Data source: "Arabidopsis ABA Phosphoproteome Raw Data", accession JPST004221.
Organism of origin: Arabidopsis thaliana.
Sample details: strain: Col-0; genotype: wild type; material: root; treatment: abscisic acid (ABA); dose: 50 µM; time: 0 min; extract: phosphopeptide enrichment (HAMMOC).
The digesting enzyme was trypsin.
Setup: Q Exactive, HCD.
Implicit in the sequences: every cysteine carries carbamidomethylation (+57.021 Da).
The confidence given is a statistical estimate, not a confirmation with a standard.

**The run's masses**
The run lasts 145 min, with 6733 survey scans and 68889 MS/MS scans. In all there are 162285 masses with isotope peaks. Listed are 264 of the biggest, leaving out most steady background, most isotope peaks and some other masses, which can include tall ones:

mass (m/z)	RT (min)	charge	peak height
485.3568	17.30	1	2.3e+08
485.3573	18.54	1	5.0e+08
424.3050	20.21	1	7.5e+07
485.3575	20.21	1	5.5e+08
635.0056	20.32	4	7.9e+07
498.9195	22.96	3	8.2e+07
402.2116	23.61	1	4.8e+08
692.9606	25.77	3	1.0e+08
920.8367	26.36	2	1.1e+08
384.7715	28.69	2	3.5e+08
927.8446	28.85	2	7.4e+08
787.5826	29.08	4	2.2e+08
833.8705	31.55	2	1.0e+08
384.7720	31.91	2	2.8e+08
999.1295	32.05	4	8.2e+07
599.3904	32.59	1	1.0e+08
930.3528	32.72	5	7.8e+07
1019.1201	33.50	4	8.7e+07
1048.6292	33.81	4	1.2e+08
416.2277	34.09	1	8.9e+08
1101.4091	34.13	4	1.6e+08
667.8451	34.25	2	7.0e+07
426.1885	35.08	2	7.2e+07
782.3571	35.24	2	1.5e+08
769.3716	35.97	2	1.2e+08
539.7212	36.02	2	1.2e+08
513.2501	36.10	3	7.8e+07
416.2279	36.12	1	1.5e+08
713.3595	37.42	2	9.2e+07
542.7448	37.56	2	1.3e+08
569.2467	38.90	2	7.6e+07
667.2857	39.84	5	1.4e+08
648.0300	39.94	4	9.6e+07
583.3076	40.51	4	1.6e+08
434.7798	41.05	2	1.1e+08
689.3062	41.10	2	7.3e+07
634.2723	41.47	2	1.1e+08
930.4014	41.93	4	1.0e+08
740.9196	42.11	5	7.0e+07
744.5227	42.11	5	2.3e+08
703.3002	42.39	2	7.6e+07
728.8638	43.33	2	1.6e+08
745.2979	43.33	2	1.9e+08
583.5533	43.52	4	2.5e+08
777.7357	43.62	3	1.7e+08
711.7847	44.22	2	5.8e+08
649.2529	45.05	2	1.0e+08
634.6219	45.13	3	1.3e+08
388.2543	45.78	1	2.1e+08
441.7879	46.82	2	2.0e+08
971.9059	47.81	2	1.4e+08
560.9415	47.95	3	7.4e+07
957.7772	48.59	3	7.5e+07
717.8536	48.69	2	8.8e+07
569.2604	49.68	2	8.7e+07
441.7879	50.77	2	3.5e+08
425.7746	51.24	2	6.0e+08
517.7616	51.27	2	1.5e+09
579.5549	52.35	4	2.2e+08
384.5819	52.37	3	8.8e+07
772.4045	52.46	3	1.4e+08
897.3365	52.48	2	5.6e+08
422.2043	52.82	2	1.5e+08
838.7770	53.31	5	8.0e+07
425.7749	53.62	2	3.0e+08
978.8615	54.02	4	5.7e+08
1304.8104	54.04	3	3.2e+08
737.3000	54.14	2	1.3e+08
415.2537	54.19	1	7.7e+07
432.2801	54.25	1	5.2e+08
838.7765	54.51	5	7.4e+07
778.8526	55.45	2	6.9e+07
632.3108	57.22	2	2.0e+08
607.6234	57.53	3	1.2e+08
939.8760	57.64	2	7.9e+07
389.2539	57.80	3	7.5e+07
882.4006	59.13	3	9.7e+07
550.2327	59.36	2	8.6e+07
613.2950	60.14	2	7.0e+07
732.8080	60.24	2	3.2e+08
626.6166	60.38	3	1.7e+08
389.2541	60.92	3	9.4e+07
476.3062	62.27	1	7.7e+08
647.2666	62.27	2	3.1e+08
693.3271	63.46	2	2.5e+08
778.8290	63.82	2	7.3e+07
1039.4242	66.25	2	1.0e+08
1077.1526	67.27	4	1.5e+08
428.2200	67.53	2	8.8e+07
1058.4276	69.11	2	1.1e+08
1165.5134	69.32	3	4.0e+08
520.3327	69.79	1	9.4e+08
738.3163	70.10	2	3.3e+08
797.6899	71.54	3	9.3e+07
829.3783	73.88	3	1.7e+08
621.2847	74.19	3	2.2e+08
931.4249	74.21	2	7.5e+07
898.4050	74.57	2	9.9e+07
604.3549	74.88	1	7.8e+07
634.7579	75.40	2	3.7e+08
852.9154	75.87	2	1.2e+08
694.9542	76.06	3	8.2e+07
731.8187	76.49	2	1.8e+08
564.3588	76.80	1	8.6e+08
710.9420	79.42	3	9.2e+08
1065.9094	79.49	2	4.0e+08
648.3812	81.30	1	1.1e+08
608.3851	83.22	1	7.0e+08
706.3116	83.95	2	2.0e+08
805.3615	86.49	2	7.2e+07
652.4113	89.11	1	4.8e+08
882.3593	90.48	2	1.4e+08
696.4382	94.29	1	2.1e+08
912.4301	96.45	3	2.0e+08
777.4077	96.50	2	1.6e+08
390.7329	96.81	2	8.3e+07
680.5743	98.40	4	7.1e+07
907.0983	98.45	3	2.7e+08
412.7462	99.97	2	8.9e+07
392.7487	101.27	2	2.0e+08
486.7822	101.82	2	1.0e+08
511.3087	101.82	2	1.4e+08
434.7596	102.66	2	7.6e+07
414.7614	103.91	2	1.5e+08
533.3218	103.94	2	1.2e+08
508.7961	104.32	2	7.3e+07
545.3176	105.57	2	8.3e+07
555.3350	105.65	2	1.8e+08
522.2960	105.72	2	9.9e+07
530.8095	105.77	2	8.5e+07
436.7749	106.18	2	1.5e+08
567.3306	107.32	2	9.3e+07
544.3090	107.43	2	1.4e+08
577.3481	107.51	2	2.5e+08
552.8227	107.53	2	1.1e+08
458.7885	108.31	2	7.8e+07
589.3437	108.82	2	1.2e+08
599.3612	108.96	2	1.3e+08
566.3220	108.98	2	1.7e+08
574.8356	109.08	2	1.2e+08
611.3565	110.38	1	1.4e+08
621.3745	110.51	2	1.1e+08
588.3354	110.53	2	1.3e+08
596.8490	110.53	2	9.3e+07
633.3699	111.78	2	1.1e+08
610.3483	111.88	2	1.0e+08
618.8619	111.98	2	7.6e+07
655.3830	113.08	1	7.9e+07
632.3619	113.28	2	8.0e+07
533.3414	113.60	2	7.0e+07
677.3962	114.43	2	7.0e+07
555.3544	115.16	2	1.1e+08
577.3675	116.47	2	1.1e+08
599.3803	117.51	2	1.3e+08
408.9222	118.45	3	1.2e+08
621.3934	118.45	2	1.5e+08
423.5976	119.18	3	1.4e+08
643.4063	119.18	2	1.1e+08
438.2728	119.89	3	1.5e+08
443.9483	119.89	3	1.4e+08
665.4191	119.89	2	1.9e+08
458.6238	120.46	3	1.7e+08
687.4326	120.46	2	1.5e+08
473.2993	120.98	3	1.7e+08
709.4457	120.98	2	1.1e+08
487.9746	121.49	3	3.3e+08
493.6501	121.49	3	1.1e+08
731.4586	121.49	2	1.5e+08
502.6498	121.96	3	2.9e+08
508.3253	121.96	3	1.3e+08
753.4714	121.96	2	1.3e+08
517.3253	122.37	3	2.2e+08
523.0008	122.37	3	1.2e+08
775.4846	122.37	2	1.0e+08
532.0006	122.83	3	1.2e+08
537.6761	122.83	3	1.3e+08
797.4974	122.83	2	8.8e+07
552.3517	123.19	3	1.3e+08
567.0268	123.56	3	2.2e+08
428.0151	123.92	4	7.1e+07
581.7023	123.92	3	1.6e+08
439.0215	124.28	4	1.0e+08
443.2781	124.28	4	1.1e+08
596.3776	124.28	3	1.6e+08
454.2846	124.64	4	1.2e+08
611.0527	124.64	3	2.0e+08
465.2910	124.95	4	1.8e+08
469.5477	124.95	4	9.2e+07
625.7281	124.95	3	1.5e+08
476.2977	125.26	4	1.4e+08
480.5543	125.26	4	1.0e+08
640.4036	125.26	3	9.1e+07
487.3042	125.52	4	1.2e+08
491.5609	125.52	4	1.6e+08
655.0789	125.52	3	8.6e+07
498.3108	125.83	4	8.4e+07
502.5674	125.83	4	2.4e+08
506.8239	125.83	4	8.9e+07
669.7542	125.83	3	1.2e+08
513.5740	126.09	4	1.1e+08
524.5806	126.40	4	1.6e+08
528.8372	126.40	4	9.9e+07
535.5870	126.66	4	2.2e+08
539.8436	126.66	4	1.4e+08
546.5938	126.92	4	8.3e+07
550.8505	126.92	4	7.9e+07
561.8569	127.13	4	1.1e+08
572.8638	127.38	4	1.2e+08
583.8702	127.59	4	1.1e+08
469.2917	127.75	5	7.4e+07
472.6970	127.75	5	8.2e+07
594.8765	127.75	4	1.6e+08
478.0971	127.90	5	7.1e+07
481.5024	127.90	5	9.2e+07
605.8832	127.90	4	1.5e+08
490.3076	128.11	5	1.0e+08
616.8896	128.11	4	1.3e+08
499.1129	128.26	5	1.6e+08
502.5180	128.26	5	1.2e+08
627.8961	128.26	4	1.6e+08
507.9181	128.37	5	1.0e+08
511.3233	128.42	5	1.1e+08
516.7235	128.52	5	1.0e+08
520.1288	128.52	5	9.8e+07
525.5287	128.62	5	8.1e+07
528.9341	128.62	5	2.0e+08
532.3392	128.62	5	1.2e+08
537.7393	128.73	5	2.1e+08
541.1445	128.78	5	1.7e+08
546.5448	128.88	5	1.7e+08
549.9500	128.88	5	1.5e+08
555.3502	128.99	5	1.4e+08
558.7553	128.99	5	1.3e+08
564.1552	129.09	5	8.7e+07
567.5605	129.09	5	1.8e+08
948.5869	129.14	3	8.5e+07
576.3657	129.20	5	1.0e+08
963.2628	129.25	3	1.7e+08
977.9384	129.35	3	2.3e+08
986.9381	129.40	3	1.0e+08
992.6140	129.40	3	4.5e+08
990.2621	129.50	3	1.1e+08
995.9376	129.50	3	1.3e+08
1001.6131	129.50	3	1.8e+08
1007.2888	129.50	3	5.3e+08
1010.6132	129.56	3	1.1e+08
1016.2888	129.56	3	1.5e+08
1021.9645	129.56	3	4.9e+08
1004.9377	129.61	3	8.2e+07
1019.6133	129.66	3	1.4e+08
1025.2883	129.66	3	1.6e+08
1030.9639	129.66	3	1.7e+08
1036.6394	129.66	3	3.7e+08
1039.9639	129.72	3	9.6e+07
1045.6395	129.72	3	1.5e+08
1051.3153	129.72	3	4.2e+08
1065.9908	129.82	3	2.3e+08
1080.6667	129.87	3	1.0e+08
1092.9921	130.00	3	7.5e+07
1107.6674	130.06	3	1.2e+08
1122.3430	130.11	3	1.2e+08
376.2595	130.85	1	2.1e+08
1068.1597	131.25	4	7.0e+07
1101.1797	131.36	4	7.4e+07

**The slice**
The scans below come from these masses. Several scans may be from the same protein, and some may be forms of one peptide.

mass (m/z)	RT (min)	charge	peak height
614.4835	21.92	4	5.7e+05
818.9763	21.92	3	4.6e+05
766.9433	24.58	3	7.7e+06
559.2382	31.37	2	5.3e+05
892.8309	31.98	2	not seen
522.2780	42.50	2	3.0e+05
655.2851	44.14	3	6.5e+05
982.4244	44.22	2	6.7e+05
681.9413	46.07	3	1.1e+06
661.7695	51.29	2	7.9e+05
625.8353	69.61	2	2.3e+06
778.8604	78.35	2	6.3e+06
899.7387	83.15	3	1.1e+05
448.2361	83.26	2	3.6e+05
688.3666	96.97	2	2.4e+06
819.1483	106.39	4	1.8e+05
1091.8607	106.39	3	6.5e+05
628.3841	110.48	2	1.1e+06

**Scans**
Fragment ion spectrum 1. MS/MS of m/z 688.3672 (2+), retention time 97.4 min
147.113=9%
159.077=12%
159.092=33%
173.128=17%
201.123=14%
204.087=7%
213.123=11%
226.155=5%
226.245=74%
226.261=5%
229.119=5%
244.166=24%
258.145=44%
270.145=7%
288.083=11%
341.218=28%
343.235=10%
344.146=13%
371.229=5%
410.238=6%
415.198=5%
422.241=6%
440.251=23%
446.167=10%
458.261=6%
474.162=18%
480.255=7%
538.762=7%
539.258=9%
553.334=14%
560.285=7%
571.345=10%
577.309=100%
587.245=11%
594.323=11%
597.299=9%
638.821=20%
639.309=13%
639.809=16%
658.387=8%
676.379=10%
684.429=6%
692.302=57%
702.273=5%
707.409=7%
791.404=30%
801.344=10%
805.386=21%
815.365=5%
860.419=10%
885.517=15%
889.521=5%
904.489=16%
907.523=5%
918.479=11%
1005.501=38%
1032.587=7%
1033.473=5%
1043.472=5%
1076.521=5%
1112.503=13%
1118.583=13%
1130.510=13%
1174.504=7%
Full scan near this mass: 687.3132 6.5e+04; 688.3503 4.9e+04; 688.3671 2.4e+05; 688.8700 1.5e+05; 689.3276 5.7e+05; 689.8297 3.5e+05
Leading candidate: SAVISLLPSS[Phospho]PPK, fairly confident, 90% / SAVISLLPS[Phospho]SPPK, doubtful, 5%
The peaks do not settle the modification site.
Protein: Protein MLN51 homolog (MLN51, Q93ZJ9)
Matched peaks (best match): 147.113 [y1]; 159.077 [b2]; 226.155 [y2-H2O]; 244.166 [y2]; 258.145 [b3]; 341.218 [y3]; 343.235 [a4]; 371.229 [b4]; 410.238 [y4-H3PO4]; 440.251 [b5-H2O]; 458.261 [b5]; 553.334 [b6-H2O]; 571.345 [b6]; 594.323 [y6-H3PO4]; 684.429 [b7]; 692.302 [y6]; 707.409 [y7-H3PO4]; 805.386 [y7]; 907.523 [y9-H3PO4]; 1005.501 [y9]; 1118.583 [y10]

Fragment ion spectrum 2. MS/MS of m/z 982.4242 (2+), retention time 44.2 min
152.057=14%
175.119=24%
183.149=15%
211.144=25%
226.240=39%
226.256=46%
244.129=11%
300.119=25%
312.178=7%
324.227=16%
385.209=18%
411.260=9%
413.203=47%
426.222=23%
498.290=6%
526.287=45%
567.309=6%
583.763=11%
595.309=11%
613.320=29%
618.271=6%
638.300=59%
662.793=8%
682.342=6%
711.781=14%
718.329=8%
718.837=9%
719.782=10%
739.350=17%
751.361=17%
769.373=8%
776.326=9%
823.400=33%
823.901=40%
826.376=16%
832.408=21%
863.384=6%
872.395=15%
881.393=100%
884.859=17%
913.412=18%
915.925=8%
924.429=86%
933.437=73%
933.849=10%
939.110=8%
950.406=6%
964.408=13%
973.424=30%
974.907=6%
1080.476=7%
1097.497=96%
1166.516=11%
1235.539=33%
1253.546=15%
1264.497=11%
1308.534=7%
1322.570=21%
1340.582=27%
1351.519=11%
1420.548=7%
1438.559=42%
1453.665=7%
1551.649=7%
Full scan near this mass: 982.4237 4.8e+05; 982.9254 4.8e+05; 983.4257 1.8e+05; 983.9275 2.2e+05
Leading candidate: SDPLLSSS[Phospho]PSSSTPDNHR, confident, 99%
Protein: hypothetical protein (At2g25190, A0A178VT25)
Matched peaks: 175.119 [y1]; 183.149 [PL-CO internal]; 211.144 [PL internal]; 300.119 [b3]; 312.178 [y2]; 324.227 [PLL internal]; 385.209 [a4]; 411.260 [PLLS internal]; 413.203 [b4]; 426.222 [y3]; 498.290 [a5]; 526.287 [b5]; 583.763 [y11-H3PO4 2+]; 595.309 [b6-H2O]; 613.320 [b6]; 638.300 [y5]; 682.342 [b7-H2O]; 719.782 [y13 2+]; 739.350 [y6]; 769.373 [b8-H3PO4]; 776.326 [y14 2+]; 826.376 [y7]; 832.408 [y16-H3PO4 2+]; 872.395 [y16-H2O 2+]; 881.393 [y16 2+]; 913.412 [y8]; 933.437 [precursor-H3PO4 2+]; 964.408 [b9]; 973.424 [precursor-H2O 2+]; 1080.476 [y10-NH3]; 1097.497 [y10]; 1166.516 [y11-H3PO4]; 1253.546 [y12-H3PO4]; 1264.497 [y11]; 1308.534 [b13-H2O]; 1340.582 [y13-H3PO4]; 1351.519 [y12]; 1420.548 [y13-H2O]; 1438.559 [y13]; 1453.665 [y14-H3PO4]; 1551.649 [y14]

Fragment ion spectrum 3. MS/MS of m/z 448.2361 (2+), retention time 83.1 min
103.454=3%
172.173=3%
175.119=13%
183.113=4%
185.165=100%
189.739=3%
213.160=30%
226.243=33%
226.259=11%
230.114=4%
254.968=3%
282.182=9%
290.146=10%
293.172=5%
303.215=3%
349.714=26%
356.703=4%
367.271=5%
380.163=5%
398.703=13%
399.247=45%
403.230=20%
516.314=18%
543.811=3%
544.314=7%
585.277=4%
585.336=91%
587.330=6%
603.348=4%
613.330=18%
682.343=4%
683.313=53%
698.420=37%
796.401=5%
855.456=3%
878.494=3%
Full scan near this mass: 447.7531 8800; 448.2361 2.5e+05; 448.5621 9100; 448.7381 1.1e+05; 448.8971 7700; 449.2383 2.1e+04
Leading candidate: VIS[Phospho]LLDR, doubtful, 35% / VLS[Phospho]LLDR, doubtful, 30% / VIS[Phospho]ILDR, doubtful, 30%
The sequence fits with Ile and with Leu.
Protein: Probable WRKY transcription factor 15 (WRKY15, O22176) (or a close relative)
Matched peaks (best match): 175.119 [y1]; 185.165 [a2]; 213.160 [b2]; 282.182 [b3-H3PO4]; 290.146 [y2]; 293.172 [y5-H3PO4 2+]; 349.714 [y6-H3PO4 2+]; 380.163 [b3]; 398.703 [y6 2+]; 399.247 [precursor-H3PO4 2+]; 403.230 [y3]; 516.314 [y4]; 585.336 [y5-H3PO4]; 683.313 [y5]; 698.420 [y6-H3PO4]; 796.401 [y6]

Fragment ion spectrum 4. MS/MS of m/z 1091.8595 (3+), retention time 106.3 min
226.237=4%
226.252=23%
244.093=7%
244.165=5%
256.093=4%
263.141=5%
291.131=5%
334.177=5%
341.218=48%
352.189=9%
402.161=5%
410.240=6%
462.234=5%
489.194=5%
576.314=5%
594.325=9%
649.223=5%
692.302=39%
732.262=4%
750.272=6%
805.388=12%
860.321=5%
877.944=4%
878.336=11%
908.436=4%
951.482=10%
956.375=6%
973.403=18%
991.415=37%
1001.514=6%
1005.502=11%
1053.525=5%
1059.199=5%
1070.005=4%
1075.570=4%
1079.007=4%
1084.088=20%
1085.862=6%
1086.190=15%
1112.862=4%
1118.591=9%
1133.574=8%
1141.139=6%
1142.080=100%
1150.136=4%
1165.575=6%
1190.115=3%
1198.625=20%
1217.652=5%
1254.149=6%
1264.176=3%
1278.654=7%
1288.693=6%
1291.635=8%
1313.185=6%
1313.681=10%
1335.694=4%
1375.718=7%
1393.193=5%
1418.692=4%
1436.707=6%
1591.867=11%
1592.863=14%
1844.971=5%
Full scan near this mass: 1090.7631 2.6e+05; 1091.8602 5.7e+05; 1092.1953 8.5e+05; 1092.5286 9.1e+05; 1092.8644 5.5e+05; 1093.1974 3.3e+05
Relative to scan 1, this peptide measures about 1897.84 Da heavier. The peaks in common include scan 1's y2, y3, y6, y7, y9 and y10.
Leading candidate: GTDQSCTQLPGQVFNQHSAVISLLPSS[Phospho]PPK, fairly confident, 95%
Protein: Protein MLN51 homolog (MLN51, Q93ZJ9)
Matched peaks: 244.093 [DQ internal]; 244.165 [y2]; 256.093 [b3-H2O]; 341.218 [y3]; 402.161 [b4]; 410.240 [y4-H3PO4]; 489.194 [b5]; 594.325 [y6-H3PO4]; 649.223 [b6]; 692.302 [y6]; 732.262 [b7-H2O]; 750.272 [b7]; 805.388 [y7]; 860.321 [b8-H2O]; 877.944 [y16 2+]; 878.336 [b8]; 951.482 [y17 2+]; 973.403 [b9-H2O]; 991.415 [b9]; 1005.502 [y9]; 1059.199 [precursor-H3PO4 3+]; 1085.862 [precursor-H2O 3+]; 1086.190 [precursor-NH3 3+]; 1118.591 [y10]; 1133.574 [y21-NH3 2+]; 1142.080 [y21 2+]; 1190.115 [y22-NH3 2+]; 1198.625 [y22 2+]; 1217.652 [y11]; 1254.149 [y23-NH3 2+]; 1264.176 [y24-H3PO4 2+]; 1288.693 [y12]; 1291.635 [b24 2+]; 1313.185 [y24 2+]; 1313.681 [y24 2+ iso1]; 1375.718 [y13]; 1393.193 [y25 2+]; 1436.707 [y26 2+]

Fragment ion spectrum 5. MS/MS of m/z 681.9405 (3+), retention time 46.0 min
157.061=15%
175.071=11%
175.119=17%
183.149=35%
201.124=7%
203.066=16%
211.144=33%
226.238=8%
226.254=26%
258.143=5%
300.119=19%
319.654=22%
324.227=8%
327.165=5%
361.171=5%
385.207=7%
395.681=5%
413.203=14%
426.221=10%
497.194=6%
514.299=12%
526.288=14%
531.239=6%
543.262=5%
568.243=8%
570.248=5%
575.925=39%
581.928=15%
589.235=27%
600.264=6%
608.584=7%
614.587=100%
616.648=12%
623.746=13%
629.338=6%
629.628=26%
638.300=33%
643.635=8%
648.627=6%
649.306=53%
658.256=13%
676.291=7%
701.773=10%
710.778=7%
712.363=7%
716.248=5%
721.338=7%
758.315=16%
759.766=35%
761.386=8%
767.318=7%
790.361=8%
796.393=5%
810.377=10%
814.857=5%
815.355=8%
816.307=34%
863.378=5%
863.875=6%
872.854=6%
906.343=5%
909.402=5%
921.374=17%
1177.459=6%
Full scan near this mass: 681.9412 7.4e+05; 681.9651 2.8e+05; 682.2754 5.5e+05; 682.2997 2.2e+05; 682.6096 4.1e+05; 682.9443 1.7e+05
Against scan 2, this peptide measures about 79.97 Da heavier. Recurring here: scan 2's b3, b4, b5, y1, y3 and y5. Moved by the same mass, divided by the ion's charge: that scan's y7 to 906.343, y10 to 1177.459, y13 2+ to 759.766, y14 2+ to 816.307, y16 2+ to 921.374.
Leading candidate: SDPLLSSS[Phospho]PSSST[Phospho]PDNHR, fairly confident, 95%
Protein: hypothetical protein (At2g25190, A0A178VT25)
Matched peaks: 175.071 [a2]; 175.119 [y1]; 203.066 [b2]; 300.119 [b3]; 319.654 [y5 2+]; 324.227 [PLL internal]; 361.171 [y6-H3PO4 2+]; 385.207 [a4]; 413.203 [b4]; 426.221 [y3]; 497.194 [y8 2+]; 526.288 [b5]; 589.235 [y10 2+]; 614.587 [y16 3+]; 623.746 [y11-H3PO4 2+]; 638.300 [y5]; 710.778 [y13-H3PO4 2+]; 716.248 [y12 2+]; 721.338 [y6-H3PO4]; 759.766 [y13 2+]; 767.318 [y14-H3PO4 2+]; 816.307 [y14 2+]; 872.854 [y15 2+]; 906.343 [y7]; 921.374 [y16 2+]; 1177.459 [y10]

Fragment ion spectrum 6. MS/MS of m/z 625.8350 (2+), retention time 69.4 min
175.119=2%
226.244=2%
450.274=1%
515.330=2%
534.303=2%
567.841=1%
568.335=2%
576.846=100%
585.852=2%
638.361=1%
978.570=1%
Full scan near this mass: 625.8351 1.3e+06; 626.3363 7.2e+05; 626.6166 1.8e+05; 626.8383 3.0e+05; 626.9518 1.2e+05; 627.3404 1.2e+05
Leading candidate: LAS[Phospho]RLDAVVAR, fairly confident, 90%
Protein: ESCRT-related protein CHMP1B (CHMP1B, Q9SSM4)
Matched peaks: 175.119 [y1]; 450.274 [y8 2+]; 515.330 [y5]; 576.846 [precursor-H3PO4 2+]; 638.361 [b6-H3PO4]; 978.570 [b10-H3PO4]

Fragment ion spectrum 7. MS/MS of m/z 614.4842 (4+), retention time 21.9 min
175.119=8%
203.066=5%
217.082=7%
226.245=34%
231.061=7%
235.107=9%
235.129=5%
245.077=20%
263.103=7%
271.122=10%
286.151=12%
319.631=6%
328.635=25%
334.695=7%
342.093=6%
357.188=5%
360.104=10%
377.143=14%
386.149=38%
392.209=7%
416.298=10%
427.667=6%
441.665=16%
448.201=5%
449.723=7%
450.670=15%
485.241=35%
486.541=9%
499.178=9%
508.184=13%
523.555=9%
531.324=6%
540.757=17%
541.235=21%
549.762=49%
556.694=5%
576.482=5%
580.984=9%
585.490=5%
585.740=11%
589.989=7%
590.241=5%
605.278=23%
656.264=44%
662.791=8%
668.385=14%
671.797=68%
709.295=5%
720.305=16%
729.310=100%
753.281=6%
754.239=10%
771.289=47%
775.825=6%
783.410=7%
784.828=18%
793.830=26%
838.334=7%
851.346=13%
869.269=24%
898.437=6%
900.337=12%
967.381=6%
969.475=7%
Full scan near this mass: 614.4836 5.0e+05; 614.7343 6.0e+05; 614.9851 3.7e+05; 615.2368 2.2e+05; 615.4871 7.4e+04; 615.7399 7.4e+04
Leading candidate: REAS[Phospho]DDDEDDEEADDHDKLR, confident, 99%
Protein: Protein MLN51 homolog (MLN51, Q93ZJ9)
Matched peaks: 175.119 [y1]; 203.066 [DD-CO internal]; 217.082 [DE-CO internal]; 231.061 [DD internal]; 245.077 [DE internal]; 271.122 [b5-H3PO4 2+]; 286.151 [b2]; 328.635 [b6-H3PO4 2+]; 334.695 [y5 2+]; 342.093 [DDE-H2O internal]; 357.188 [b3]; 360.104 [DDE internal]; 386.149 [b7-H3PO4 2+]; 392.209 [y6 2+]; 416.298 [y3]; 448.201 [y11 3+]; 449.723 [y7 2+]; 450.670 [b8-H3PO4 2+]; 485.241 [y8 2+]; 486.541 [y12 3+]; 508.184 [b9-H3PO4 2+]; 531.324 [y4]; 540.757 [y9-H2O 2+]; 541.235 [b5-H3PO4]; 549.762 [y9 2+]; 589.989 [precursor-H3PO4 4+]; 590.241 [precursor-H3PO4 4+ iso1]; 605.278 [y10-H2O 2+]; 656.264 [b6-H3PO4]; 662.791 [y11-H2O 2+]; 668.385 [y5]; 671.797 [y11 2+]; 720.305 [y12-H2O 2+]; 729.310 [y12 2+]; 754.239 [b6]; 771.289 [b7-H3PO4]; 783.410 [y6]; 784.828 [y13-H2O 2+]; 793.830 [y13 2+]; 851.346 [y14 2+]; 869.269 [b7]; 898.437 [y7]; 900.337 [b8-H3PO4]; 969.475 [y8]

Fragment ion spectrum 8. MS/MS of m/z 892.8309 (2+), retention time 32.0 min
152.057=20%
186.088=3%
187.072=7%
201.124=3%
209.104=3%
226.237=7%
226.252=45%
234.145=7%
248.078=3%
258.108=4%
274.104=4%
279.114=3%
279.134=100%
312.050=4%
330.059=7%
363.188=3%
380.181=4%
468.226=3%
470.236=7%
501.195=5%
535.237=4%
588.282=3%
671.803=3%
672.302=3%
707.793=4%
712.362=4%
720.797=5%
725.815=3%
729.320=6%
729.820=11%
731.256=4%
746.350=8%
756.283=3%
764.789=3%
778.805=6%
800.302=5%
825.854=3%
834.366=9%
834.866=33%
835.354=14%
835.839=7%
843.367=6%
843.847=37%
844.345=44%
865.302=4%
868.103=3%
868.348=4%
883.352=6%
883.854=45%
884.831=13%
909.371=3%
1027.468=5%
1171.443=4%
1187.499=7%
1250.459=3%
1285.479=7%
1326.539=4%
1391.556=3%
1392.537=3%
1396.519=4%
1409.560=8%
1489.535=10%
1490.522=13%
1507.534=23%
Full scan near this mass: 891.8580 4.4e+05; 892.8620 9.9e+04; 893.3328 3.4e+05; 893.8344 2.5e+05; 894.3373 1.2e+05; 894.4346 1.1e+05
Leading candidate: SGESDS[Phospho]DAEDLEHADK, leaning, 65% / SGES[Phospho]DSDAEDLEHADK, doubtful, 25%
The peaks do not settle the modification site.
Protein: Inositol hexakisphosphate and diphosphoinositol-pentakisphosphate kinase VIP2 (VIP2, Q84WW3)
Matched peaks (best match): 274.104 [b3]; 470.236 [y4]; 712.362 [y6]; 731.256 [b8-H3PO4]; 756.283 [y13 2+]; 843.847 [precursor-H3PO4 2+]; 844.345 [precursor-H3PO4 2+ iso1]; 1027.468 [y9]; 1326.539 [y12-H3PO4]

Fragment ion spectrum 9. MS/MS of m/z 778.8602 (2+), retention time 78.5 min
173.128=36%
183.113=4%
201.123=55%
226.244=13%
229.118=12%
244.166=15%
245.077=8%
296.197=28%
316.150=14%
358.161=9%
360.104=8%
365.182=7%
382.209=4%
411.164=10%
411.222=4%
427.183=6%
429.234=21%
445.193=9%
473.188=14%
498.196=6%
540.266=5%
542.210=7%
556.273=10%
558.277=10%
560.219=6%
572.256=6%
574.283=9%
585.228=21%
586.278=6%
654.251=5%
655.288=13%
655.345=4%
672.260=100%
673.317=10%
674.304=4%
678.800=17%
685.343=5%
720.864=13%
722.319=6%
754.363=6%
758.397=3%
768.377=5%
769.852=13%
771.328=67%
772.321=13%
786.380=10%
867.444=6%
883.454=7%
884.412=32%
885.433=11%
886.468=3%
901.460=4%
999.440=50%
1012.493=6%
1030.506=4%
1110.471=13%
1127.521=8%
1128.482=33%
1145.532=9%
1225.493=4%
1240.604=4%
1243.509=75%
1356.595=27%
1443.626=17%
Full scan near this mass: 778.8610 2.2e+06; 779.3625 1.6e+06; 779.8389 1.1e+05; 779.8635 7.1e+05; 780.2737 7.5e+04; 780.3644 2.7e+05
Leading candidate: LSLDEDLVSSSS[Phospho]PK, confident, 98%
Protein: Inorganic pyrophosphatase TTM2 (TTM2, Q9C664)
Matched peaks: 173.128 [a2]; 183.113 [b2-H2O]; 201.123 [b2]; 229.118 [LD internal]; 244.166 [y2]; 245.077 [DE internal]; 296.197 [b3-H2O]; 316.150 [SLD internal]; 358.161 [LDE internal]; 360.104 [DED internal]; 411.164 [y3]; 411.222 [b4-H2O]; 429.234 [b4]; 445.193 [SLDE internal]; 473.188 [LDED internal]; 498.196 [y4]; 540.266 [b5-H2O]; 558.277 [b5]; 574.283 [y6-H3PO4]; 585.228 [y5]; 654.251 [y6-H2O]; 655.288 [b6-H2O]; 672.260 [y6]; 678.800 [y12 2+]; 722.319 [y13 2+]; 768.377 [b7-H2O]; 769.852 [precursor-H2O 2+]; 771.328 [y7]; 867.444 [b8-H2O]; 884.412 [y8]; 901.460 [y9-H3PO4]; 999.440 [y9]; 1030.506 [y10-H3PO4]; 1110.471 [y10-H2O]; 1128.482 [y10]; 1145.532 [y11-H3PO4]; 1225.493 [y11-H2O]; 1243.509 [y11]; 1356.595 [y12]; 1443.626 [y13]

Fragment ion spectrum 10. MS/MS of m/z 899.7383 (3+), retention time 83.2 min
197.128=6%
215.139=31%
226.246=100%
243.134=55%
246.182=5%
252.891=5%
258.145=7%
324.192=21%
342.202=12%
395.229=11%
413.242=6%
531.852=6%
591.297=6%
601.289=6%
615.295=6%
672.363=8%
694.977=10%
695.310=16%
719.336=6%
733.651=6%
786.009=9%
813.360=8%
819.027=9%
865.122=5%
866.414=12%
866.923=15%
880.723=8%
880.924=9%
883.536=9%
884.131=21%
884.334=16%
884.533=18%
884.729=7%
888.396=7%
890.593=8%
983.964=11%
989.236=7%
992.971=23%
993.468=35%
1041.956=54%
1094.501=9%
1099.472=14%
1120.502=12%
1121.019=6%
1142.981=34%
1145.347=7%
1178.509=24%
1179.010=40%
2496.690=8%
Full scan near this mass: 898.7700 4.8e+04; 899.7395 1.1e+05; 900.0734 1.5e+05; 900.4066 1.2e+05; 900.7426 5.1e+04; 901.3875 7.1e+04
Leading candidate: ELVASDPSS[Phospho]PQAAERDEIMESVEK, leaning, 75% / ELVASDPS[Phospho]SPQAAERDEIMESVEK, doubtful, 15%
The peaks do not settle the modification site.
Protein: At4g08510 (At4g08510, O81469)
Matched peaks (best match): 215.139 [a2]; 243.134 [b2]; 258.145 [y2-H2O]; 324.192 [b3-H2O]; 342.202 [b3]; 395.229 [b4-H2O]; 413.242 [b4]; 591.297 [y5]; 615.295 [b6]; 786.009 [y21 3+]; 819.027 [y22 3+]; 866.414 [y15 2+]; 866.923 [y15 2+ iso1]; 992.971 [y18-H3PO4 2+]; 993.468 [y18-H3PO4 2+ iso1]; 1041.956 [y18 2+]; 1099.472 [y19 2+]; 1142.981 [y20 2+]; 1178.509 [y21 2+]; 1179.010 [y21 2+ iso1]

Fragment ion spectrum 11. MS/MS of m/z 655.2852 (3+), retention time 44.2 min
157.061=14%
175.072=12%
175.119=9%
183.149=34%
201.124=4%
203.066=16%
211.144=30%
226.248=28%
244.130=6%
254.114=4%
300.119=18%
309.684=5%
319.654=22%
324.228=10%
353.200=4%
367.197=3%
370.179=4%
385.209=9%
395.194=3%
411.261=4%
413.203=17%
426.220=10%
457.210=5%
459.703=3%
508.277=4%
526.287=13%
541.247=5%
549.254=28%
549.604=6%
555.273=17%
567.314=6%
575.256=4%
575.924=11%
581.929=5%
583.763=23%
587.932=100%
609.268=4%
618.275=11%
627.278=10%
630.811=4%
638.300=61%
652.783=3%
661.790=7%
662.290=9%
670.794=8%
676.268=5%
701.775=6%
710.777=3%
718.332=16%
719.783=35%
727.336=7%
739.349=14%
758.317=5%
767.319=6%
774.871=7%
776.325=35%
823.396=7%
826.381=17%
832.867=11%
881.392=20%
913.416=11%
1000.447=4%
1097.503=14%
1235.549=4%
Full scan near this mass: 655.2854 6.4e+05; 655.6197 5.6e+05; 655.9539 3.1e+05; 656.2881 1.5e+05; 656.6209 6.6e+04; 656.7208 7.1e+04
The same neutral mass as scan 2, in a different charge state and at about the same time. The peaks in common include that scan's y5, y6, y7, y8, y10, y13 2+, y14 2+ and y16 2+.
Leading candidate: SDPLLSSS[Phospho]PSSSTPDNHR, fairly confident, 95%
Protein: hypothetical protein (At2g25190, A0A178VT25)
Matched peaks: 175.072 [a2]; 175.119 [y1]; 183.149 [PL-CO internal]; 201.124 [LS internal]; 203.066 [b2]; 211.144 [PL internal]; 300.119 [b3]; 319.654 [y5 2+]; 324.228 [PLL internal]; 370.179 [y6 2+]; 385.209 [a4]; 395.194 [b4-H2O]; 411.261 [PLLS internal]; 413.203 [b4]; 426.220 [y3]; 457.210 [y8 2+]; 508.277 [b5-H2O]; 526.287 [b5]; 541.247 [y4]; 549.254 [y10 2+]; 583.763 [y11-H3PO4 2+]; 587.932 [y16 3+]; 627.278 [y12-H3PO4 2+]; 638.300 [y5]; 670.794 [y13-H3PO4 2+]; 676.268 [y12 2+]; 710.777 [y13-H2O 2+]; 719.783 [y13 2+]; 727.336 [y14-H3PO4 2+]; 739.349 [y6]; 767.319 [y14-H2O 2+]; 776.325 [y14 2+]; 826.381 [y7]; 832.867 [y15 2+]; 881.392 [y16 2+]; 913.416 [y8]; 1000.447 [y9]; 1097.503 [y10]

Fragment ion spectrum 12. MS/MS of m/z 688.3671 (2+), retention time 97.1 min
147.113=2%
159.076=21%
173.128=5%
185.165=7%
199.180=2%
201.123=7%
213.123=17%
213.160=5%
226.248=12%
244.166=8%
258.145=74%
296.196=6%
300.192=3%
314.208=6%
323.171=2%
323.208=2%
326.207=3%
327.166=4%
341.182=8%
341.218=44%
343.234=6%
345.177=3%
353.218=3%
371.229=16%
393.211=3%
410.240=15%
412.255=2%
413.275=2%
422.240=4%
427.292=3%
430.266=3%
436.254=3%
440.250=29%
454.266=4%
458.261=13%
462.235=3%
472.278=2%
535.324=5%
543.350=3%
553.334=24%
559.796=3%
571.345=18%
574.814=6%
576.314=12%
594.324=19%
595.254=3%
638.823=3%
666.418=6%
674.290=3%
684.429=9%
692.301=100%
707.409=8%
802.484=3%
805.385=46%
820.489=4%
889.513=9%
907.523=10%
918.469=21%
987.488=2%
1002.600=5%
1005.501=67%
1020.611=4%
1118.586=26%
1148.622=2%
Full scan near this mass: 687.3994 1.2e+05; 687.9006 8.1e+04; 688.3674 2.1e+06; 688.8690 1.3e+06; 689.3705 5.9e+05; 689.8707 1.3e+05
Same precursor as scan 1 and at about the same time. Shared peaks include scan 1's b7, y1, y2, y3, y6, y7, y9 and y10.
Leading candidate: SAVISLLPSS[Phospho]PPK, fairly confident, 95%
Protein: Protein MLN51 homolog (MLN51, Q93ZJ9)
Matched peaks: 147.113 [y1]; 159.076 [b2]; 173.128 [IS-CO internal]; 185.165 [VI-CO internal]; 201.123 [IS internal]; 213.160 [VI internal]; 244.166 [y2]; 258.145 [b3]; 296.196 [ISL-H2O internal]; 300.192 [VIS internal]; 314.208 [ISL internal]; 323.208 [y3-H2O]; 341.218 [y3]; 343.234 [a4]; 353.218 [b4-H2O]; 371.229 [b4]; 410.240 [y4-H3PO4]; 413.275 [VISL internal]; 427.292 [ISLL internal]; 430.266 [a5]; 440.250 [b5-H2O]; 454.266 [y9-H3PO4 2+]; 458.261 [b5]; 543.350 [a6]; 553.334 [b6-H2O]; 559.796 [y10 2+]; 571.345 [b6]; 594.324 [y6-H3PO4]; 595.254 [y5]; 666.418 [b7-H2O]; 674.290 [y6-H2O]; 684.429 [b7]; 692.301 [y6]; 707.409 [y7-H3PO4]; 805.385 [y7]; 820.489 [y8-H3PO4]; 907.523 [y9-H3PO4]; 918.469 [y8]; 987.488 [y9-H2O]; 1005.501 [y9]; 1020.611 [y10-H3PO4]; 1118.586 [y10]

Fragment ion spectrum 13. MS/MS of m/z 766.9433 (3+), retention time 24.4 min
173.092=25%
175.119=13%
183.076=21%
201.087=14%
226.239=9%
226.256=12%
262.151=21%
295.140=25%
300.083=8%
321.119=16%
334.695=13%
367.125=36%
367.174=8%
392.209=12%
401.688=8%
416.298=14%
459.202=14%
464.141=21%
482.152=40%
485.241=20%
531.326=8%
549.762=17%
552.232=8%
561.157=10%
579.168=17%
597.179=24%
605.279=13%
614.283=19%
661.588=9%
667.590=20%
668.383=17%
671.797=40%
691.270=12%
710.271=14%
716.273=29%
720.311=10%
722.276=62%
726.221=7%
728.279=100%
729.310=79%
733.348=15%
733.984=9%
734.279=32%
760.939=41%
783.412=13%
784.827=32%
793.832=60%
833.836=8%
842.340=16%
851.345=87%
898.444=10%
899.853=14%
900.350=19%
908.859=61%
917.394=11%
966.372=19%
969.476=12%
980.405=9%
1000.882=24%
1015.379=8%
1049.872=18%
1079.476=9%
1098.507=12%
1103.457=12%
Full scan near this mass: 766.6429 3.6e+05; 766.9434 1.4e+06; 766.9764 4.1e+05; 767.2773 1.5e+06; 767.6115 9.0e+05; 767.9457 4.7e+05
Against scan 7, this peptide measures about 156.10 Da lighter. Recurring here: scan 7's y7, y8, y8 2+, y9 2+, y11 2+, y12 2+, y13 2+ and y14 2+. Moved by the same mass: scan 7's b3 to 201.087 (b2 here).
Leading candidate: EAS[Phospho]DDDEDDEEADDHDKLR, confident, 99%
Protein: Protein MLN51 homolog (MLN51, Q93ZJ9)
Matched peaks: 173.092 [a2]; 175.119 [y1]; 183.076 [b2-H2O]; 201.087 [b2]; 334.695 [y5 2+]; 392.209 [y6 2+]; 416.298 [y3]; 485.241 [y8 2+]; 531.326 [y4]; 549.762 [y9 2+]; 605.279 [y10-H2O 2+]; 614.283 [y10 2+]; 668.383 [y5]; 671.797 [y11 2+]; 720.311 [y12-H2O 2+]; 729.310 [y12 2+]; 734.279 [precursor-H3PO4 3+]; 760.939 [precursor-H2O 3+]; 783.412 [y6]; 784.827 [y13-H2O 2+]; 793.832 [y13 2+]; 842.340 [y14-H2O 2+]; 851.345 [y14 2+]; 898.444 [y7]; 899.853 [y15-H2O 2+]; 900.350 [y15-NH3 2+]; 908.859 [y15 2+]; 966.372 [y16 2+]; 969.476 [y8]; 1000.882 [y17-H3PO4 2+]; 1049.872 [y17 2+]; 1098.507 [y9]

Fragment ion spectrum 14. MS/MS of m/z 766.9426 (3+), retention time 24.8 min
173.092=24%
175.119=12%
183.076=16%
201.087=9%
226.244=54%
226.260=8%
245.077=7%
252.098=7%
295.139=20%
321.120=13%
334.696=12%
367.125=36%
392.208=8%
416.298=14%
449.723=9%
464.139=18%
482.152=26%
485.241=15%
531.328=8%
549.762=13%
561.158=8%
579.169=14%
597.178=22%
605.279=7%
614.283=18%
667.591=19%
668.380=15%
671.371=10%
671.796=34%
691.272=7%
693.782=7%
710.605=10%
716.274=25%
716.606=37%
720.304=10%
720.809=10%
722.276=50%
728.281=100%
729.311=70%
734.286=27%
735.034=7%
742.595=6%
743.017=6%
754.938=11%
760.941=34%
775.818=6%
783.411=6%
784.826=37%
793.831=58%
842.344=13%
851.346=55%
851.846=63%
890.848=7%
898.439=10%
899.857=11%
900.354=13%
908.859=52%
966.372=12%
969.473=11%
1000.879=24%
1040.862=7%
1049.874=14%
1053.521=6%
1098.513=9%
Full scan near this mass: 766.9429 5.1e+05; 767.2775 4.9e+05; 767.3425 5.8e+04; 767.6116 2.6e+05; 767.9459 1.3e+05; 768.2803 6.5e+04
Same precursor as scan 13 and at about the same time. The peaks in common include that scan's y10 2+, y11 2+, y12 2+, y13 2+, y14 2+, y15 2+, y16 2+ and y17 2+.
Leading candidate: EAS[Phospho]DDDEDDEEADDHDKLR, confident, 99%
Protein: Protein MLN51 homolog (MLN51, Q93ZJ9)
Matched peaks: 173.092 [a2]; 175.119 [y1]; 183.076 [b2-H2O]; 201.087 [b2]; 245.077 [DE internal]; 334.696 [y5 2+]; 392.208 [y6 2+]; 416.298 [y3]; 449.723 [y7 2+]; 485.241 [y8 2+]; 531.328 [y4]; 549.762 [y9 2+]; 605.279 [y10-H2O 2+]; 614.283 [y10 2+]; 668.380 [y5]; 671.796 [y11 2+]; 720.304 [y12-H2O 2+]; 720.809 [y12-H2O 2+ iso1]; 729.311 [y12 2+]; 734.286 [precursor-H3PO4 3+]; 760.941 [precursor-H2O 3+]; 783.411 [y6]; 784.826 [y13-H2O 2+]; 793.831 [y13 2+]; 842.344 [y14-H2O 2+]; 851.346 [y14 2+]; 851.846 [y14 2+ iso1]; 898.439 [y7]; 899.857 [y15-H2O 2+]; 900.354 [y15-H2O 2+ iso1]; 908.859 [y15 2+]; 966.372 [y16 2+]; 969.473 [y8]; 1000.879 [y17-H3PO4 2+]; 1040.862 [y17-H2O 2+]; 1049.874 [y17 2+]; 1098.513 [y9]

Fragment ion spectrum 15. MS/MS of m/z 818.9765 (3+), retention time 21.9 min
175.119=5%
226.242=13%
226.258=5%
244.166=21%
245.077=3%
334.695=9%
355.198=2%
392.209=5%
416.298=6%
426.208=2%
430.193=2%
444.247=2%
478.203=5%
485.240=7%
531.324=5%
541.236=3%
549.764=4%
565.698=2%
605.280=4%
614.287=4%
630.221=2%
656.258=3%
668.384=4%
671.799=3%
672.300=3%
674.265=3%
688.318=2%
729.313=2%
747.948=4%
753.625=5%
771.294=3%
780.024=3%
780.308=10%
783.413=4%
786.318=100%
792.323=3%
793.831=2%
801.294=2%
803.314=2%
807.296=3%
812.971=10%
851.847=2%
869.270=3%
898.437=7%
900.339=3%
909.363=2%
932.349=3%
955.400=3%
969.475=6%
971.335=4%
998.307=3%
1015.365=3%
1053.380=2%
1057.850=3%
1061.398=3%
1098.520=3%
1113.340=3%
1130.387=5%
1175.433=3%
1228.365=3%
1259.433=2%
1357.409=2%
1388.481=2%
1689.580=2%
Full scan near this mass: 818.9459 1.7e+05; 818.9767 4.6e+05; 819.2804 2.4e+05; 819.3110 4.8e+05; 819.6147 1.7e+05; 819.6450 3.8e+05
The same neutral mass as scan 7, at another charge and at about the same time. Recurring here: scan 7's y6 2+, y7, y8, y8 2+, y9 2+, y11 2+, y12 2+ and y13 2+.
Leading candidate: REAS[Phospho]DDDEDDEEADDHDKLR, confident, 99%
Protein: Protein MLN51 homolog (MLN51, Q93ZJ9)
Matched peaks: 175.119 [y1]; 245.077 [DE internal]; 334.695 [y5 2+]; 392.209 [y6 2+]; 416.298 [y3]; 426.208 [b4-H3PO4]; 485.240 [y8 2+]; 531.324 [y4]; 541.236 [b5-H3PO4]; 549.764 [y9 2+]; 565.698 [b10-H3PO4 2+]; 605.280 [y10-H2O 2+]; 614.287 [y10 2+]; 630.221 [b11-H3PO4 2+]; 656.258 [b6-H3PO4]; 668.384 [y5]; 671.799 [y11 2+]; 672.300 [y11 2+ iso1]; 729.313 [y12 2+]; 771.294 [b7-H3PO4]; 783.413 [y6]; 786.318 [precursor-H3PO4 3+]; 793.831 [y13 2+]; 812.971 [precursor-H2O 3+]; 869.270 [b7]; 898.437 [y7]; 900.339 [b8-H3PO4]; 969.475 [y8]; 971.335 [b17-H3PO4 2+]; 998.307 [b8]; 1015.365 [b9-H3PO4]; 1098.520 [y9]; 1113.340 [b9]; 1130.387 [b10-H3PO4]; 1228.365 [b10]; 1259.433 [b11-H3PO4]; 1357.409 [b11]; 1388.481 [b12-H3PO4]; 1689.580 [b15-H3PO4]

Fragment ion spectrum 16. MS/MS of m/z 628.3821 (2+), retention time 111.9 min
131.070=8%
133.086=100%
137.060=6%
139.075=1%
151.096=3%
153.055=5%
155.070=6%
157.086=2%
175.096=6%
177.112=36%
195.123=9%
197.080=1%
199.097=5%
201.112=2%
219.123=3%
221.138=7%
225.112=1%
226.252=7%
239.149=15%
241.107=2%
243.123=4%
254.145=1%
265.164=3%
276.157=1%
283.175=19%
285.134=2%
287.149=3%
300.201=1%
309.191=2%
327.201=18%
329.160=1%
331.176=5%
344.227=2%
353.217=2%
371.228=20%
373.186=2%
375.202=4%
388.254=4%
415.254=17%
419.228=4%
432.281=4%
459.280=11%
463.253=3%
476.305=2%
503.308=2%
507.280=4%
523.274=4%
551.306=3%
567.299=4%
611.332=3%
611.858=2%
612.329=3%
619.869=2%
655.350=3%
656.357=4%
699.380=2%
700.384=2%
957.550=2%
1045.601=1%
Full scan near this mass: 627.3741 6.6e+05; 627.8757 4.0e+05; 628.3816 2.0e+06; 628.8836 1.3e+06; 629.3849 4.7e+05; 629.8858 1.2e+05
Leading candidate: none found

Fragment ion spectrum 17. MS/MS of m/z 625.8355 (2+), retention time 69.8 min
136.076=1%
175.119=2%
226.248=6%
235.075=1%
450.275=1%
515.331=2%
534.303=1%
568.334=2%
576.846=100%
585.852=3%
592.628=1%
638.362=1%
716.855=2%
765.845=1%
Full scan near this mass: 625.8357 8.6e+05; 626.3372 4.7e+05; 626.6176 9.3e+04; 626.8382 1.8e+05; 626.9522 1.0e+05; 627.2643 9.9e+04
The same precursor as scan 6 and at about the same time. Recurring here: that scan's y1, y5 and y8 2+.
Leading candidate: LAS[Phospho]RLDAVVAR, fairly confident, 90%
Protein: ESCRT-related protein CHMP1B (CHMP1B, Q9SSM4)
Matched peaks: 175.119 [y1]; 450.275 [y8 2+]; 515.331 [y5]; 576.846 [precursor-H3PO4 2+]; 638.362 [b6-H3PO4]

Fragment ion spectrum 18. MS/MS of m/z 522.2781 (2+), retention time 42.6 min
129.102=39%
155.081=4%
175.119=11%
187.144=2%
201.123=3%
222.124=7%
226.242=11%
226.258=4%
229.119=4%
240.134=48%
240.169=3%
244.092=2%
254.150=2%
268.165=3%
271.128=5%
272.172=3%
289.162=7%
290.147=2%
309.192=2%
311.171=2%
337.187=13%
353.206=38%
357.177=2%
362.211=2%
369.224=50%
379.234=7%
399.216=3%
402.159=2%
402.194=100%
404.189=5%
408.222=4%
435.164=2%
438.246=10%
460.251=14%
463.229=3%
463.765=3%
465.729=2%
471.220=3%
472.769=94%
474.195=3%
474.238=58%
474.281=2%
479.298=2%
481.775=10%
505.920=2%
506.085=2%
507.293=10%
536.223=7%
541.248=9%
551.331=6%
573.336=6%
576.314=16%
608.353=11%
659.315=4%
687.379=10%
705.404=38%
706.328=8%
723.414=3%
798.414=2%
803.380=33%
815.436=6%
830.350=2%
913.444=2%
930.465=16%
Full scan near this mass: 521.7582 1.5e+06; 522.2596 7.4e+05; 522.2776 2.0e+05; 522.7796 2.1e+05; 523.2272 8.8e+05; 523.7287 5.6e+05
Leading candidate: IDQNLGLDR, fairly confident, 90%
Protein: Peroxidase 44 (PER44, Q93V93)
Matched peaks: 175.119 [y1]; 201.123 [a2]; 229.119 [b2]; 290.147 [y2]; 357.177 [b3]; 399.216 [y7-H2O 2+]; 408.222 [y7 2+]; 460.251 [y4]; 471.220 [b4]; 573.336 [y5]; 687.379 [y6]; 798.414 [y7-NH3]; 815.436 [y7]; 913.444 [y8-NH3]; 930.465 [y8]

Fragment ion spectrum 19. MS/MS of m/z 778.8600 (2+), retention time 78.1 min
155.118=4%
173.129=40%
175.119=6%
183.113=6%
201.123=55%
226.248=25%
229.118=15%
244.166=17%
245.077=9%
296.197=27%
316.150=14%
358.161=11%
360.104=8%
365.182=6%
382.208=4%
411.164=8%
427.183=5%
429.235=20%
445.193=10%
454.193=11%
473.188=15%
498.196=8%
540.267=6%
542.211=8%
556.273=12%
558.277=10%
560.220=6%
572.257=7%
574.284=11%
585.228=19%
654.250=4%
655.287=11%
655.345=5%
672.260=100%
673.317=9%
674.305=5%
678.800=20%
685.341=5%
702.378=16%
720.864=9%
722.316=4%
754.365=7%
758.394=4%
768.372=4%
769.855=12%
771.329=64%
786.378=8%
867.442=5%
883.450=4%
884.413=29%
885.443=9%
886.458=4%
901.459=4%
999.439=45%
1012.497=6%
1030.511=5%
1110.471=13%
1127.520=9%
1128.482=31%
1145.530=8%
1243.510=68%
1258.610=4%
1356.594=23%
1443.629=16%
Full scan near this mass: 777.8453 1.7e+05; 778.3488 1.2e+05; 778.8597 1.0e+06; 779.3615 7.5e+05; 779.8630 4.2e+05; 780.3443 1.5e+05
The same precursor as scan 9 and at about the same time. Recurring here: that scan's y8, y9, y10, y11, y12, y12 2+, y13 and y13 2+.
Leading candidate: LSLDEDLVSSSS[Phospho]PK, confident, 98%
Protein: Inorganic pyrophosphatase TTM2 (TTM2, Q9C664)
Matched peaks: 173.129 [a2]; 183.113 [b2-H2O]; 201.123 [b2]; 229.118 [LD internal]; 244.166 [y2]; 245.077 [DE internal]; 296.197 [b3-H2O]; 316.150 [SLD internal]; 358.161 [LDE internal]; 360.104 [DED internal]; 411.164 [y3]; 429.235 [b4]; 445.193 [SLDE internal]; 473.188 [LDED internal]; 498.196 [y4]; 540.267 [b5-H2O]; 558.277 [b5]; 574.284 [y6-H3PO4]; 585.228 [y5]; 654.250 [y6-H2O]; 655.287 [b6-H2O]; 672.260 [y6]; 678.800 [y12 2+]; 722.316 [y13 2+]; 768.372 [b7-H2O]; 769.855 [precursor-H2O 2+]; 771.329 [y7]; 867.442 [b8-H2O]; 884.413 [y8]; 901.459 [y9-H3PO4]; 999.439 [y9]; 1030.511 [y10-H3PO4]; 1110.471 [y10-H2O]; 1128.482 [y10]; 1145.530 [y11-H3PO4]; 1243.510 [y11]; 1258.610 [y12-H3PO4]; 1356.594 [y12]; 1443.629 [y13]

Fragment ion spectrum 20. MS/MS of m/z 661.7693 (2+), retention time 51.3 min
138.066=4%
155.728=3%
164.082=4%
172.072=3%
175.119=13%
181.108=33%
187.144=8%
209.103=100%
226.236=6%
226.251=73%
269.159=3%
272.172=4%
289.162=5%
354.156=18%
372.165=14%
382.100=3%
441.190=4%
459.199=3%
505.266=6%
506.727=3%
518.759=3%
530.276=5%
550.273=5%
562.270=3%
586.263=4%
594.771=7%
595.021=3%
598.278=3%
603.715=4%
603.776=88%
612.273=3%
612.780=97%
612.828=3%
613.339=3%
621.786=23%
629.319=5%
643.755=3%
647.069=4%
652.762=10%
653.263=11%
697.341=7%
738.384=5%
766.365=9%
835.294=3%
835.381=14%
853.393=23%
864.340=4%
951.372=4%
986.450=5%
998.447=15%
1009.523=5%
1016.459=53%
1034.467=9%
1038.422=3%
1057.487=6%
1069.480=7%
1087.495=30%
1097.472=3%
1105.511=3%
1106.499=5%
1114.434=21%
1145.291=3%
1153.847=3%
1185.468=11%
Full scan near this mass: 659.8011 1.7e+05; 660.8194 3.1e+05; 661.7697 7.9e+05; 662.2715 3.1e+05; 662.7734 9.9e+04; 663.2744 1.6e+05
Leading candidate: HAYSS[Phospho]FNFNR, confident, 99%
Protein: At4g08510 (At4g08510, O81469)
Matched peaks: 175.119 [y1]; 181.108 [a2]; 209.103 [b2]; 289.162 [y2]; 354.156 [b3-H2O]; 372.165 [b3]; 441.190 [b4-H2O]; 459.199 [b4]; 550.273 [y4]; 612.780 [precursor-H3PO4 2+]; 652.762 [precursor-H2O 2+]; 653.263 [precursor-H2O 2+ iso1]; 697.341 [y5]; 766.365 [y6-H3PO4]; 853.393 [y7-H3PO4]; 864.340 [y6]; 951.372 [y7]; 1016.459 [y8-H3PO4]; 1087.495 [y9-H3PO4]; 1114.434 [y8]; 1185.468 [y9]

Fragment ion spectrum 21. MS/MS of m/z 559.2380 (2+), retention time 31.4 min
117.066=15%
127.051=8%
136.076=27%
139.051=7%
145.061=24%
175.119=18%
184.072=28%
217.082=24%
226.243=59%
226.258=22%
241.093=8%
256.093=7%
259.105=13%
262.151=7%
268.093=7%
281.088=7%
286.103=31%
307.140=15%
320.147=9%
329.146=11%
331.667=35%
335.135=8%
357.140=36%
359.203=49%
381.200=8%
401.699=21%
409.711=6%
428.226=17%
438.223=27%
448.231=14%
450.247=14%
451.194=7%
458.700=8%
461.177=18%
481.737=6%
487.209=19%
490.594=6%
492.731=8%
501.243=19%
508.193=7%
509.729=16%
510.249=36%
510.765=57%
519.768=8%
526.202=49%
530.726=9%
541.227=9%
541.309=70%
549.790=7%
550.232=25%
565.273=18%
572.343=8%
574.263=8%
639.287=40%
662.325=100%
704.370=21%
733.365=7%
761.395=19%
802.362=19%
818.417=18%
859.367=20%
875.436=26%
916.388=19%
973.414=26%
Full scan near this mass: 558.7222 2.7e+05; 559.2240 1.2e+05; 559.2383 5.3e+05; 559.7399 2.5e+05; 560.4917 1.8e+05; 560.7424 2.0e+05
Leading candidate: GSGGGYLS[Phospho]PSR, confident, 98%
Protein: Remorin 4.1 (REM4.1, Q93YN8)
Matched peaks: 117.066 [a2]; 127.051 [b2-H2O]; 136.076 [Y immonium]; 145.061 [b2]; 175.119 [y1]; 184.072 [b3-H2O]; 241.093 [b4-H2O]; 259.105 [b4]; 262.151 [y2]; 281.088 [LS[Phospho] internal]; 320.147 [y5 2+]; 335.135 [GGGY internal]; 359.203 [y3]; 381.200 [y7-H3PO4 2+]; 409.711 [y8-H3PO4 2+]; 428.226 [y4-H3PO4]; 438.223 [y9-H3PO4 2+]; 458.700 [y8 2+]; 461.177 [b6-H2O]; 481.737 [y10-H3PO4 2+]; 487.209 [y9 2+]; 508.193 [y4-H2O]; 510.249 [precursor-H3PO4 2+]; 526.202 [y4]; 530.726 [y10 2+]; 541.309 [y5-H3PO4]; 550.232 [precursor-H2O 2+]; 574.263 [b7-H2O]; 639.287 [y5]; 704.370 [y6-H3PO4]; 761.395 [y7-H3PO4]; 818.417 [y8-H3PO4]; 859.367 [y7]; 875.436 [y9-H3PO4]; 916.388 [y8]; 973.414 [y9]

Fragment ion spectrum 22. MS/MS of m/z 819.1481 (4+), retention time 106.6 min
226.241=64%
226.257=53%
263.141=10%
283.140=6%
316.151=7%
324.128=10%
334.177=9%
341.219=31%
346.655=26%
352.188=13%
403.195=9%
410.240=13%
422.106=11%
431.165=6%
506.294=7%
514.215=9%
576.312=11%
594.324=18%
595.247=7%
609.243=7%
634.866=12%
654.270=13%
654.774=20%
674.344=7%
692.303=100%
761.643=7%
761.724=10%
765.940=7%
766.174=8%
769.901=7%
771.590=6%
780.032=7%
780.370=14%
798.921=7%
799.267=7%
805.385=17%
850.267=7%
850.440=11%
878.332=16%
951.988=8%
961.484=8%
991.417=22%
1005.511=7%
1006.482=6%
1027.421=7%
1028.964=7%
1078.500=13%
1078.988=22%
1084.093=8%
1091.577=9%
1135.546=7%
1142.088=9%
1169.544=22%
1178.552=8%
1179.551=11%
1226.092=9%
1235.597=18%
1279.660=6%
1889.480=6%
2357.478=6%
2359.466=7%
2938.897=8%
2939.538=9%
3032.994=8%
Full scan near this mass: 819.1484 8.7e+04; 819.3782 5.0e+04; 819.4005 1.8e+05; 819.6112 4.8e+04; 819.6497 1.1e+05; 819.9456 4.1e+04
The same neutral mass as scan 4, at another charge and at about the same time. Shared peaks include scan 4's b8, b9, y3, y6, y7, y9 and y21 2+.
Leading candidate: GTDQSCTQLPGQVFNQHSAVISLLPSS[Phospho]PPK, fairly confident, 85%
Protein: Protein MLN51 homolog (MLN51, Q93ZJ9)
Matched peaks: 283.140 [PGQ internal]; 341.219 [y3]; 346.655 [y6 2+]; 403.195 [y7 2+]; 410.240 [y4-H3PO4]; 594.324 [y6-H3PO4]; 595.247 [y5]; 692.303 [y6]; 761.724 [y21 3+]; 805.385 [y7]; 878.332 [b8]; 991.417 [b9]; 1005.511 [y9]; 1028.964 [b19 2+]; 1078.500 [b20 2+]; 1142.088 [y21 2+]; 1169.544 [b22-H2O 2+]; 1178.552 [b22 2+]; 1226.092 [b23-H2O 2+]

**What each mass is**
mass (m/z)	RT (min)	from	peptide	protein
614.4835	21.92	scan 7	REAS[Phospho]DDDEDDEEADDHDKLR	MLN51
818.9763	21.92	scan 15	REAS[Phospho]DDDEDDEEADDHDKLR	MLN51
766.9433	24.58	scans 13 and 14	EAS[Phospho]DDDEDDEEADDHDKLR	MLN51
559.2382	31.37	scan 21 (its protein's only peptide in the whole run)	GSGGGYLS[Phospho]PSR	REM4.1 (rests on one peptide)
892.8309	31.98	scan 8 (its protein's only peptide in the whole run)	SGESDS[Phospho]DAEDLEHADK (site uncertain)	VIP2 (rests on one peptide)
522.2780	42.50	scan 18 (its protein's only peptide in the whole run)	IDQNLGLDR	PER44 (rests on one peptide)
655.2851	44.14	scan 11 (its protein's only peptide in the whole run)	SDPLLSSS[Phospho]PSSSTPDNHR	hypothetical protein (A0A178VT25) (rests on one peptide)
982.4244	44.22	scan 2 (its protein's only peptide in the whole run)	SDPLLSSS[Phospho]PSSSTPDNHR	hypothetical protein (A0A178VT25) (rests on one peptide)
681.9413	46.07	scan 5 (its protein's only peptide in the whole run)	SDPLLSSS[Phospho]PSSST[Phospho]PDNHR	hypothetical protein (A0A178VT25) (rests on one peptide)
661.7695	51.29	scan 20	HAYSS[Phospho]FNFNR	At4g08510 (O81469)
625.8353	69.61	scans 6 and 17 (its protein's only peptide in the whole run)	LAS[Phospho]RLDAVVAR	CHMP1B (rests on one peptide)
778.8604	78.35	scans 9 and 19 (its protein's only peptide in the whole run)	LSLDEDLVSSSS[Phospho]PK	TTM2 (rests on one peptide)
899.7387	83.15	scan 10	ELVASDPSS[Phospho]PQAAERDEIMESVEK (site uncertain)	At4g08510 (O81469)
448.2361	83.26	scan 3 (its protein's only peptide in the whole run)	VIS[Phospho]LLDR (I or L uncertain)	WRKY15 (or a close relative) (rests on one peptide)
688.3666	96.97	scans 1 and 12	SAVISLLPSS[Phospho]PPK	MLN51
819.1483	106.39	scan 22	GTDQSCTQLPGQVFNQHSAVISLLPSS[Phospho]PPK	MLN51
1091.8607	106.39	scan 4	GTDQSCTQLPGQVFNQHSAVISLLPSS[Phospho]PPK	MLN51
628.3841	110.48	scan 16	no label	-

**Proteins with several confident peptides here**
- Scans 1, 4, 7, 12, 13, 14, 15 and 22: 4 peptides of Protein MLN51 homolog (MLN51, Q93ZJ9). These scans cover residues 27-46 and 390-419 of its 605 residues.
- Scans 10 and 20: 2 peptides of At4g08510 (At4g08510, O81469). These scans cover residues 73-82 and 465-488 of its 551 residues.